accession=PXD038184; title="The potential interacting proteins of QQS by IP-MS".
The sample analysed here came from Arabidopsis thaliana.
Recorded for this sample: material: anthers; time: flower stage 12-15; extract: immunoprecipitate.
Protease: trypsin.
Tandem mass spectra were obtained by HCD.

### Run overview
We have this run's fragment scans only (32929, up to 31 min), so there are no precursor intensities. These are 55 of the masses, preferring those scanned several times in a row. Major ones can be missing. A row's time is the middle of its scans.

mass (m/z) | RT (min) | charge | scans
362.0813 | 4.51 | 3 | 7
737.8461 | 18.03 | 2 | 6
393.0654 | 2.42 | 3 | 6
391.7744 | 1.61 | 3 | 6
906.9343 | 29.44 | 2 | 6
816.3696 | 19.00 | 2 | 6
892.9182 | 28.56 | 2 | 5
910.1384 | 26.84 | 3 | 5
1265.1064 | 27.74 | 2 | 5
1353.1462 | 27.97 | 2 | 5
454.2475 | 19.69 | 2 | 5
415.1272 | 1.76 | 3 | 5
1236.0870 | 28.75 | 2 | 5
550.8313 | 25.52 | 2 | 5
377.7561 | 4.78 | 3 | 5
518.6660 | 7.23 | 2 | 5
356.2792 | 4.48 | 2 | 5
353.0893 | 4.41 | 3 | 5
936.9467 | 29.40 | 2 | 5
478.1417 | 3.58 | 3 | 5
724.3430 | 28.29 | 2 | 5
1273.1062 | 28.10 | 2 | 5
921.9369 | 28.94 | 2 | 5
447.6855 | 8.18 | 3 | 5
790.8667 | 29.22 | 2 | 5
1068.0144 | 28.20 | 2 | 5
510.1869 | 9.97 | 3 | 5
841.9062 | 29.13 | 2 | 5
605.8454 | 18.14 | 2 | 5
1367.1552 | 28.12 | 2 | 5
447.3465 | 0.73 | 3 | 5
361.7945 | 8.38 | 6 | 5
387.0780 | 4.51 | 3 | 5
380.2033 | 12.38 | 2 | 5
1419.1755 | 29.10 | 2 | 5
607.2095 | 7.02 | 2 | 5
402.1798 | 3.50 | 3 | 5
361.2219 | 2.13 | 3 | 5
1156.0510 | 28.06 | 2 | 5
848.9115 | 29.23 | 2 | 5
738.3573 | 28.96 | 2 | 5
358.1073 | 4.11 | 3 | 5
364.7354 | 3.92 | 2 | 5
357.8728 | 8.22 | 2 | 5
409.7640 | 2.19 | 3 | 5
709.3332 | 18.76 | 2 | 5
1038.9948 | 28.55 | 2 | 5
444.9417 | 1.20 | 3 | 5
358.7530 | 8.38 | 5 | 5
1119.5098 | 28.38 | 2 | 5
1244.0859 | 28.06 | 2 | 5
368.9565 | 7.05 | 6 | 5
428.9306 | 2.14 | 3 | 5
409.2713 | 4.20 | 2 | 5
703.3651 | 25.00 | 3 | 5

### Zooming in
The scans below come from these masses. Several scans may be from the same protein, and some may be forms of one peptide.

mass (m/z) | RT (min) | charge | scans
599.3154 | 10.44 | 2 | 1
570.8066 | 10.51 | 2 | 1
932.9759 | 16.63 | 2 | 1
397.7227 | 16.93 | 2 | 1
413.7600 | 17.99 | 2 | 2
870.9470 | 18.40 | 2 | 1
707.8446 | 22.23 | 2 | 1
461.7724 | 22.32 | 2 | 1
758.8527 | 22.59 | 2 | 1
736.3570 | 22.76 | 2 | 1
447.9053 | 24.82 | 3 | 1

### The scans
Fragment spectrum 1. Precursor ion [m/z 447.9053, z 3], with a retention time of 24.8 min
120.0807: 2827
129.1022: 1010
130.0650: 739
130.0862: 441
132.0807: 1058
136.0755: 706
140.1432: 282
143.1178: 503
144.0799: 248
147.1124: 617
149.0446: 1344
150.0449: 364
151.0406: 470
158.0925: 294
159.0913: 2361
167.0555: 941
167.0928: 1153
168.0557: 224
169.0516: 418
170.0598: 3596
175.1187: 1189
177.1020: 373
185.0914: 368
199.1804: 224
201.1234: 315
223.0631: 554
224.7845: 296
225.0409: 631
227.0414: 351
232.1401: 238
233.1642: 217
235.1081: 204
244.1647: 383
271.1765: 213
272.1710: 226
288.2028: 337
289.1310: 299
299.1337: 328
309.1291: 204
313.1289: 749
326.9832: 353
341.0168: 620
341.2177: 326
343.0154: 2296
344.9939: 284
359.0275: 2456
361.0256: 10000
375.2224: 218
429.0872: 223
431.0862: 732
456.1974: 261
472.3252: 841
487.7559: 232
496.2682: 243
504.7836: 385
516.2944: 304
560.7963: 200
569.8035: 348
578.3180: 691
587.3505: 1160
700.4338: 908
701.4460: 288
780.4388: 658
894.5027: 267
Fragment matches: 175.1187 y_1 +R | 288.2028 y_2 +L | 472.3252 y_4 +AL | 587.3505 y_5 +D | 700.4338 y_6 +I | 504.7836 y_8 2+ +NH(+57.02) | 578.3180 y_9 2+ +F | 158.0925 y_1-NH3 | 271.1765 y_2-NH3 | 496.2682 y_8-NH3 2+ | 569.8035 y_9-NH3 2+ | 313.1289 b_4-NH3 2+ | 456.1974 int FNH(+57.02) | 120.0807 imm. F | 159.0913 imm. W
Assignment: WFNH(+57.02)IDALLR (likely, 75%)
Source protein: Elongation factor 1-delta 2 (At2g18110, Q9SI20), if the peptide is right

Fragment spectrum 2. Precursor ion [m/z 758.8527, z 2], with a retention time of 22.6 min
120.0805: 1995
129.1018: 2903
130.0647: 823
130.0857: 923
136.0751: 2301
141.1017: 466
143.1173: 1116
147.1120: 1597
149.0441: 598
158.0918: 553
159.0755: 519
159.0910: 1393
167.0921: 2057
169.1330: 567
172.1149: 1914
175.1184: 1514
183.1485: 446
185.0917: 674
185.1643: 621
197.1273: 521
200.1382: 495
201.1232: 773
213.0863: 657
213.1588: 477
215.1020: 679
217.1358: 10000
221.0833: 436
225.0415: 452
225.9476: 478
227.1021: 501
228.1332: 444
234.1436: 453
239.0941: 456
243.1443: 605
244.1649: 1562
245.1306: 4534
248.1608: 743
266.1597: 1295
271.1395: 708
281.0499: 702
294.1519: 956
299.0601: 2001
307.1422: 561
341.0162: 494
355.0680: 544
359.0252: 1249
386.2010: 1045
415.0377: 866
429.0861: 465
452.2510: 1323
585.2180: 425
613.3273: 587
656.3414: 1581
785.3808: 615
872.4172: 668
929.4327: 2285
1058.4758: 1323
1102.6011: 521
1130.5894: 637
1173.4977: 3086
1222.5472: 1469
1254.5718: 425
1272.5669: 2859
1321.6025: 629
Fragment matches: 147.1120 y_1 +K | 248.1608 y_2 +T | 452.2510 y_4 +GF | 656.3414 y_6 +GF | 785.3808 y_7 +E | 872.4172 y_8 +S | 929.4327 y_9 +G | 1058.4758 y_10 +E | 1173.4977 y_11 +D | 1272.5669 y_12 +V | 245.1306 b_2 +MI | 129.1018 y_1-H2O | 130.0857 y_1-NH3 | 1254.5718 y_12-H2O | 217.1358 a_2 | 185.1643 int IV-CO | 213.1588 int IV | 215.1020 int VD | 120.0805 imm. F
Assignment: MIVDEGSEGFGFTK (near certain, 99%)
Source protein: hypothetical protein (AN1_LOCUS6189, A0A654EN28)

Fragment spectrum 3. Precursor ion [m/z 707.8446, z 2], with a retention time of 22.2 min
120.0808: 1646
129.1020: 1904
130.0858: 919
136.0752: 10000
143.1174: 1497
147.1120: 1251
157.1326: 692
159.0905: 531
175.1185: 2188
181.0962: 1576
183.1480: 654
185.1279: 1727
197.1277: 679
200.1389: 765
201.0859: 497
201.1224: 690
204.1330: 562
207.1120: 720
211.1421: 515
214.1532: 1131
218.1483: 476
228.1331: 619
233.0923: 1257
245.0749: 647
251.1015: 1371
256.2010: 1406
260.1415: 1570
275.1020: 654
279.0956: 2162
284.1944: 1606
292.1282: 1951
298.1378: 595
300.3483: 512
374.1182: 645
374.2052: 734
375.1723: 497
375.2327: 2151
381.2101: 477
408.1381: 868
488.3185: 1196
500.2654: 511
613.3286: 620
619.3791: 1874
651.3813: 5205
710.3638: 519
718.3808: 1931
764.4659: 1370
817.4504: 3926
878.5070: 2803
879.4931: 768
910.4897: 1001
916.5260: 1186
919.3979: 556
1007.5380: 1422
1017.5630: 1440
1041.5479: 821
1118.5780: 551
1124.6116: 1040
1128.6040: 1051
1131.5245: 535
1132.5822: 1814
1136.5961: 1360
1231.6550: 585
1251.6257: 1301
Fragment matches: 175.1185 y_1 +R | 375.2327 y_3 +SI | 488.3185 y_4 +I | 651.3813 y_5 +Y | 764.4659 y_6 +I | 878.5070 y_7 +N | 1007.5380 y_8 +E | 1136.5961 y_9 +E | 1251.6257 y_10 +D | 279.0956 b_2 +YD | 408.1381 b_3 +E | 1118.5780 y_9-H2O | 251.1015 a_2 | 374.1182 int DEE | 136.0752 imm. Y
Assignment: YDEENIYISIR (near certain, 99%)
Source protein: hypothetical protein (AN1_LOCUS6189, A0A654EN28)
Probable second peptide in the scan: LAVDTVVTNLQSR, charge 2, m/z 708.40; its peaks: 185.1279 b_2 | 284.1944 b_3 | 718.3808 y_6 | 817.4504 y_7 | 1017.5630 y_9 | 1231.6550 y_11

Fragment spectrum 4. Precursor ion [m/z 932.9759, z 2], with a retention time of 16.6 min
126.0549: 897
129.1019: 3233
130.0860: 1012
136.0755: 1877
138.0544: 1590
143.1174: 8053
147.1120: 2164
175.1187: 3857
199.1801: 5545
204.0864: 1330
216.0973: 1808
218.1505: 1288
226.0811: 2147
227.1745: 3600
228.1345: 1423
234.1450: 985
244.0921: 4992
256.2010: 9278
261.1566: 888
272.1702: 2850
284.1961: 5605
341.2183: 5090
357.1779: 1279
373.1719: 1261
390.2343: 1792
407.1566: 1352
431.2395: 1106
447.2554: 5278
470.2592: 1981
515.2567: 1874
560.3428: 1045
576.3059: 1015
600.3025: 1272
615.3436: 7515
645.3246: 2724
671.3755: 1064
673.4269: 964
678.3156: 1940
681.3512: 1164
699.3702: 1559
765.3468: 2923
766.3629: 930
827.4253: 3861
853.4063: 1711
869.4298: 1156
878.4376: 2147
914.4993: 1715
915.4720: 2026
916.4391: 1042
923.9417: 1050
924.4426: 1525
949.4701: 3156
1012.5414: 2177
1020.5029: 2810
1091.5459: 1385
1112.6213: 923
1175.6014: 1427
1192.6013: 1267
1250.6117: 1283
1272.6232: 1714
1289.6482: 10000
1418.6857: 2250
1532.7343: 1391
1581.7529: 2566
Fragment matches: 147.1120 y_1 +K | 218.1505 y_2 +A | 615.3436 y_6 | 827.4253 y_8 +PD | 1012.5414 y_10 +GK | 1175.6014 y_11 +Y | 1289.6482 y_12 +N | 645.3246 y_12 2+ | 1418.6857 y_13 +E | 1581.7529 y_14 +Y | 284.1961 b_2 +(+57.02)-IL | 447.2554 b_3 +Y | 576.3059 b_4 +E | 853.4063 b_6 +NY | 1250.6117 b_10 | 129.1019 y_1-H2O | 130.0860 y_1-NH3 | 1272.6232 y_12-NH3 | 1020.5029 b_8-H2O | 766.3629 b_13-NH3 2+ | 143.1174 a_1 | 256.2010 a_2 | 216.0973 int EN-CO | 226.0811 int EN-H2O | 244.0921 int EN | 407.1566 int YEN | 136.0755 imm. Y
Assignment: (+57.02)-ILYENYGKPDPSNVAK (likely, 70%)
Source protein: Farnesyl pyrophosphate synthase 1, mitochondrial (FPS1, Q09152), if the peptide is right

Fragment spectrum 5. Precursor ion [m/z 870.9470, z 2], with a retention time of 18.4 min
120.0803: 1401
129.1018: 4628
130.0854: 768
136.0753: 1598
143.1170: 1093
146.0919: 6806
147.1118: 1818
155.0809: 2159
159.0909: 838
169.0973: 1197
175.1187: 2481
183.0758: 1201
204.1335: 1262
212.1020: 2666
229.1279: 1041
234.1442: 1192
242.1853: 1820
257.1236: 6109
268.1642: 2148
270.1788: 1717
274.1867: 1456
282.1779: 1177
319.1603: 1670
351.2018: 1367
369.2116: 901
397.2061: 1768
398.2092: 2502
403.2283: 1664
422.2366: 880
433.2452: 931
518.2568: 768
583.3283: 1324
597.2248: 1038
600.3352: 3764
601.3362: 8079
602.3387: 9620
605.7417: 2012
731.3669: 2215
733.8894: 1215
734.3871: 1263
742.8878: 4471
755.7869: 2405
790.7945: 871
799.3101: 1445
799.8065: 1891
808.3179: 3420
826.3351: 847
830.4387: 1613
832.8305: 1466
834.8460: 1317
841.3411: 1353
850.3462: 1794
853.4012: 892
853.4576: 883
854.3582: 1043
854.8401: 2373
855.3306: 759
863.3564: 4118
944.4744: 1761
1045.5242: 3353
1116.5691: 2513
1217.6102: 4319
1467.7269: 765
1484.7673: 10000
Fragment matches: 175.1187 y_1 +R | 274.1867 y_2 +V | 403.2283 y_3 +E | 518.2568 y_4 +D | 731.3669 y_6 +NV | 830.4387 y_7 +V | 944.4744 y_8 +N | 1045.5242 y_9 +T | 1116.5691 y_10 +A | 1217.6102 y_11 +T | 1484.7673 y_14 +PGL | 742.8878 y_14 2+ | 257.1236 b_2 +(+57.02)-AQ | 733.8894 y_14-H2O 2+ | 229.1279 a_2 | 268.1642 int PGL | 369.2116 int PGLT | 734.3871 y_14-H2O 2+ isotope
Assignment: (+57.02)-AQPGLTATNVNVDEVR (likely, 70%)
Source protein: hypothetical protein (AN1_LOCUS6189, A0A654EN28), if the peptide is right

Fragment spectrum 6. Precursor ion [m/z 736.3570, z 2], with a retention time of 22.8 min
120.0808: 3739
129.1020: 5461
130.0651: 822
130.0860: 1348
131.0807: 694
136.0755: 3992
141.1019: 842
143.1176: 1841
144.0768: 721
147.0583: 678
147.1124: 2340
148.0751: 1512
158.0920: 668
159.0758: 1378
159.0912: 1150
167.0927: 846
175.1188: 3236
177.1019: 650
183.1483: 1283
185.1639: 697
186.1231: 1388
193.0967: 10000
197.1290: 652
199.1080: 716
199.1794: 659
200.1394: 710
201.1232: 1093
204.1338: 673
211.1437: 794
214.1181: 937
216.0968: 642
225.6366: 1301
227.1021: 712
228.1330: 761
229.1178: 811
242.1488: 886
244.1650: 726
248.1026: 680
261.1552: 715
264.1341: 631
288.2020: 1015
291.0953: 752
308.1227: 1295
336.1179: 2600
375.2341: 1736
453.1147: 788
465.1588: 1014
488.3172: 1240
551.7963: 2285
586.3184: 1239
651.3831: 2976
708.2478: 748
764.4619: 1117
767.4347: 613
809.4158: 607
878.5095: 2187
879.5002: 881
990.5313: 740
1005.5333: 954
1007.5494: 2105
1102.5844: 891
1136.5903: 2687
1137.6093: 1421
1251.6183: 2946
Relative to scan 3, the neutral mass is about 57.02 Da heavier. Recurring here: that scan's y_3, y_4, y_5, y_6, y_7, y_8, y_9 and y_10. Shifted by that mass: that scan's b_2 to 336.1179, b_3 to 465.1588.
Fragment matches: 175.1188 y_1 +R | 288.2020 y_2 +I | 375.2341 y_3 +S | 488.3172 y_4 +I | 651.3831 y_5 +Y | 764.4619 y_6 +I | 878.5095 y_7 +N | 1007.5494 y_8 +E | 1136.5903 y_9 +E | 1251.6183 y_10 +D | 336.1179 b_2 +(+57.02)-YD | 465.1588 b_3 +E | 708.2478 b_5 +EN | 158.0920 y_1-NH3 | 990.5313 y_8-NH3 | 193.0967 a_1 | 308.1227 a_2 | 200.1394 int NI-CO | 201.1232 int IS | 228.1330 int NI | 136.0755 imm. Y
Assignment: (+57.02)-YDEENIYISIR (very likely, 85%)
Source protein: hypothetical protein (AN1_LOCUS6189, A0A654EN28)

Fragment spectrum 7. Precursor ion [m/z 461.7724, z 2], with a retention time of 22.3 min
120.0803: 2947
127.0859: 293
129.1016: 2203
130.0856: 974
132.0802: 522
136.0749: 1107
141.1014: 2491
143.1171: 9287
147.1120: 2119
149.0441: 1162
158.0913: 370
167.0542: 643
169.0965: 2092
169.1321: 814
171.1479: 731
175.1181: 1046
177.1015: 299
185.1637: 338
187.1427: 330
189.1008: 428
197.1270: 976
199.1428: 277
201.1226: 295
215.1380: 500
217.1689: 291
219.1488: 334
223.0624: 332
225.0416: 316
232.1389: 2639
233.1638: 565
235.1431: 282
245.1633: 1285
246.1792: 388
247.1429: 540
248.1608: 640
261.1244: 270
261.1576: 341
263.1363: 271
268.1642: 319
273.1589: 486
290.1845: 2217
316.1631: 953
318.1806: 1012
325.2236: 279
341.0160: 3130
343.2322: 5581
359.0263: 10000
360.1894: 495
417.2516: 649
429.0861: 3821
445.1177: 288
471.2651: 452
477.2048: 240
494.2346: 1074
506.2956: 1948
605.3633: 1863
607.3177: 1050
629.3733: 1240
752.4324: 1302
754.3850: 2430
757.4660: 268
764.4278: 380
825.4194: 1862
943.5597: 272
Fragment matches: 147.1120 y_1 +K | 246.1792 y_2 +V | 343.2322 y_3 +P | 506.2956 y_4 +Y | 605.3633 y_5 +V | 752.4324 y_6 +F | 318.1806 b_2 +(+57.02)-LF | 417.2516 b_3 +V | 129.1016 y_1-H2O | 130.0856 y_1-NH3 | 325.2236 y_3-H2O | 143.1171 a_1 | 290.1845 a_2 | 360.1894 int VYP | 120.0803 imm. F | 136.0749 imm. Y
Assignment: (+57.02)-LFVYPVK (very likely, 90%)
Source protein: hypothetical protein (AN1_LOCUS6189, A0A654EN28)

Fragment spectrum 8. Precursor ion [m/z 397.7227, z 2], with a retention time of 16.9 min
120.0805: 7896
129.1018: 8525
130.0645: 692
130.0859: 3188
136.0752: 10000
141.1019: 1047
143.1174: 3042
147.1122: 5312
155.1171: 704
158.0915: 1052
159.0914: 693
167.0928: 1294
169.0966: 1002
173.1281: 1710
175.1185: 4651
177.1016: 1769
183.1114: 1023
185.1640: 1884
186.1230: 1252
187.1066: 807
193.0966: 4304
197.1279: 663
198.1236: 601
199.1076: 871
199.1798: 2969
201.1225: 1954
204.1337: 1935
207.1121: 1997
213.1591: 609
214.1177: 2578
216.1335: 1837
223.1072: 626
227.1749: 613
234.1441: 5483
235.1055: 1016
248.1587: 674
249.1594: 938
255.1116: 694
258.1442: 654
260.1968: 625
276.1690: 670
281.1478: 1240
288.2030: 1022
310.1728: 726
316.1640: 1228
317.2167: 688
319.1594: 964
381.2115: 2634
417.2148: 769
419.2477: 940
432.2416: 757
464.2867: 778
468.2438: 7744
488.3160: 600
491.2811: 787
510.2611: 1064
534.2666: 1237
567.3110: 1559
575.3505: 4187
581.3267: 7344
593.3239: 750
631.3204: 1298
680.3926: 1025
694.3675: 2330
Fragment matches: -
Assignment: unassigned

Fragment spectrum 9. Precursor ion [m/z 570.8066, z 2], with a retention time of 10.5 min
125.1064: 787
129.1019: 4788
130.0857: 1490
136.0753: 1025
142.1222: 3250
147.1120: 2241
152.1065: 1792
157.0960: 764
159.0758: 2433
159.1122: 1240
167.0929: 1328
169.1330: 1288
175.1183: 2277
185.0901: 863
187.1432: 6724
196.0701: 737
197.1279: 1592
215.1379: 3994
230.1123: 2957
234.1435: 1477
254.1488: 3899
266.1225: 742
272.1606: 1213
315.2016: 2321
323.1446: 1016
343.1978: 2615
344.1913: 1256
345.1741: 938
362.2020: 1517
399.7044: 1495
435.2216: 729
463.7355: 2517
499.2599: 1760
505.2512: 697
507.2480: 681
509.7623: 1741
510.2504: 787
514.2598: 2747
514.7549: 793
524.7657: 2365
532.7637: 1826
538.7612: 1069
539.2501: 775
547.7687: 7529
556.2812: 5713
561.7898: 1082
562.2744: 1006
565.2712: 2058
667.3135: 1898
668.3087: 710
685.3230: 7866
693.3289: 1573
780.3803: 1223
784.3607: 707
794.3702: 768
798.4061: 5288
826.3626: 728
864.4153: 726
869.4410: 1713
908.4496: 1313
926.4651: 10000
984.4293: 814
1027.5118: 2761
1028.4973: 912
Fragment matches: 147.1120 y_1 +K | 234.1435 y_2 +S | 362.2020 y_3 +Q | 499.2599 y_4 +H | 556.2812 y_5 +G | 685.3230 y_6 +E | 798.4061 y_7 +I | 399.7044 y_7 2+ | 869.4410 y_8 +A | 435.2216 y_8 2+ | 926.4651 y_9 +G | 463.7355 y_9 2+ | 1027.5118 y_10 +T | 514.2598 y_10 2+ | 215.1379 b_2 +LT | 272.1606 b_3 +G | 343.1978 b_4 +A | 129.1019 y_1-H2O | 130.0857 y_1-NH3 | 344.1913 y_3-H2O | 345.1741 y_3-NH3 | 539.2501 y_5-NH3 | 667.3135 y_6-H2O | 908.4496 y_9-H2O | 505.2512 y_10-H2O 2+ | 197.1279 b_2-H2O | 254.1488 b_3-H2O | 187.1432 a_2 | 315.2016 a_4 | 159.0758 int TG | 230.1123 int TGA | 266.1225 int HQ | 323.1446 int GHQ
Assignment: LTGAIEGHQSK (near certain, 99%)
Source protein: Farnesyl pyrophosphate synthase 1, mitochondrial (FPS1, Q09152)

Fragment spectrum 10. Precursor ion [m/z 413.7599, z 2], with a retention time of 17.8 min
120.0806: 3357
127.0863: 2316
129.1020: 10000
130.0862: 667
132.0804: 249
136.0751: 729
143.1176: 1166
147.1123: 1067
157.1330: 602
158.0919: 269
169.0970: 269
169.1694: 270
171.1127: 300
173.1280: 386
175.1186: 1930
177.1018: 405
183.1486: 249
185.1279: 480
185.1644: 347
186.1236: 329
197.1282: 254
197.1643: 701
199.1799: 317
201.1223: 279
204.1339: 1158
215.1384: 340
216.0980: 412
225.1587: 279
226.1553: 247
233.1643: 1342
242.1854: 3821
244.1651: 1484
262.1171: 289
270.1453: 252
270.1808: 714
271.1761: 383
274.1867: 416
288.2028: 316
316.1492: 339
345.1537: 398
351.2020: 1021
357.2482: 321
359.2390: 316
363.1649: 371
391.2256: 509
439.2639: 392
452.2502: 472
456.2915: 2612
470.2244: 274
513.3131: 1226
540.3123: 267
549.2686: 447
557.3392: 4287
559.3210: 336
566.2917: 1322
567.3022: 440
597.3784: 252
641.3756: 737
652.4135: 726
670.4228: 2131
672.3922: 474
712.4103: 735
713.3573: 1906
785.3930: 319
Fragment matches: 175.1186 y_1 +R | 288.2028 y_2 +L | 359.2390 y_3 +A | 456.2915 y_4 +P | 557.3392 y_5 +T | 670.4228 y_6 +L | 270.1808 b_2 +(+57.02)-VL | 158.0919 y_1-NH3 | 271.1761 y_2-NH3 | 439.2639 y_4-NH3 | 540.3123 y_5-NH3 | 129.1020 a_1 | 242.1854 a_2 | 157.1330 int AL-CO | 169.0970 int PA | 185.1279 int AL | 197.1282 int LT-H2O | 215.1384 int LT | 270.1453 int TPA
Assignment: (+57.02)-VLTPALR (very likely, 85%)
Source protein: hypothetical protein (AN1_LOCUS6189, A0A654EN28)

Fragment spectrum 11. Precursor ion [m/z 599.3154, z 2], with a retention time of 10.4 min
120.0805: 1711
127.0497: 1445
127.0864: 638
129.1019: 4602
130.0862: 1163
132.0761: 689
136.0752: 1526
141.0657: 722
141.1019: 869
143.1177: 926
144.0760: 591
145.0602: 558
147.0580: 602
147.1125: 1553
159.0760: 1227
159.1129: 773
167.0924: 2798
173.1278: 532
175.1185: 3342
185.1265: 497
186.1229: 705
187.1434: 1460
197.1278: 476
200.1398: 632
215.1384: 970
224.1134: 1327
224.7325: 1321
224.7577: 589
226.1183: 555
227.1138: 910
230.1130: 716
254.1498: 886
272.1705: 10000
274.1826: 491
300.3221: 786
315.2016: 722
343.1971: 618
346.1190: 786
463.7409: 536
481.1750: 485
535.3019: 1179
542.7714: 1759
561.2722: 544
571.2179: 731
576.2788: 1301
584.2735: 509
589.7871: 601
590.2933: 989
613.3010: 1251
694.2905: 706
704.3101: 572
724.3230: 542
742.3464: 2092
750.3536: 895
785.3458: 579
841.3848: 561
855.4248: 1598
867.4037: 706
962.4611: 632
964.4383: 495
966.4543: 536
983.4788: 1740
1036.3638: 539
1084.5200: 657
Against scan 9, the neutral mass is about 57.02 Da heavier. The peaks in common include scan 9's b_2, b_4 and y_1. Shifted by that mass, divided by the ion's charge: scan 9's y_5 to 613.3010, y_6 to 742.3464, y_7 to 855.4248, y_8 2+ to 463.7409, y_9 to 983.4788.
Fragment matches: 147.1125 y_1 +K | 613.3010 y_5 | 742.3464 y_6 +E | 855.4248 y_7 +I | 463.7409 y_8 2+ +A | 983.4788 y_9 +G | 1084.5200 y_10 +T | 542.7714 y_10 2+ | 215.1384 b_2 +LT | 343.1971 b_4 +GA | 129.1019 y_1-H2O | 130.0862 y_1-NH3 | 724.3230 y_6-H2O | 966.4543 y_9-NH3 | 197.1278 b_2-H2O | 254.1498 b_3-H2O | 187.1434 a_2 | 315.2016 a_4 | 230.1130 int TGA
Assignment: LTGAIEGH(+57.02)QSK (likely, 70%)
Source protein: Farnesyl pyrophosphate synthase 1, mitochondrial (FPS1, Q09152), if the peptide is right

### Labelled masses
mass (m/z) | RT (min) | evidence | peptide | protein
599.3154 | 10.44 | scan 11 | LTGAIEGH(+57.02)QSK (uncertain) | FPS1, if the peptide is right
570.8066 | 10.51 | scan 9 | LTGAIEGHQSK | FPS1
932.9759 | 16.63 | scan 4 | (+57.02)-ILYENYGKPDPSNVAK (uncertain) | FPS1, if the peptide is right
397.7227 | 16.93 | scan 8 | unlabelled | -
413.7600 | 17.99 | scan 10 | (+57.02)-VLTPALR | hypothetical protein (A0A654EN28)
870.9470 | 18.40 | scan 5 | (+57.02)-AQPGLTATNVNVDEVR (uncertain) | hypothetical protein (A0A654EN28), if the peptide is right
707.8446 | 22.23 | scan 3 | YDEENIYISIR | hypothetical protein (A0A654EN28)
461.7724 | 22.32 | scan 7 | (+57.02)-LFVYPVK | hypothetical protein (A0A654EN28)
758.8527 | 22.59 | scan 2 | MIVDEGSEGFGFTK | hypothetical protein (A0A654EN28)
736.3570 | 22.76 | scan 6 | (+57.02)-YDEENIYISIR | hypothetical protein (A0A654EN28)
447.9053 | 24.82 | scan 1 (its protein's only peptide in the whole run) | WFNH(+57.02)IDALLR (uncertain) | At2g18110, if the peptide is right (rests on one peptide)

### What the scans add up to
- Scans 2, 3, 6, 7 and 10: 4 peptides of hypothetical protein (AN1_LOCUS6189, A0A654EN28). These scans cover residues 170-176, 178-195 and 228-241 of its 287 residues. Scan 5 may belong here too.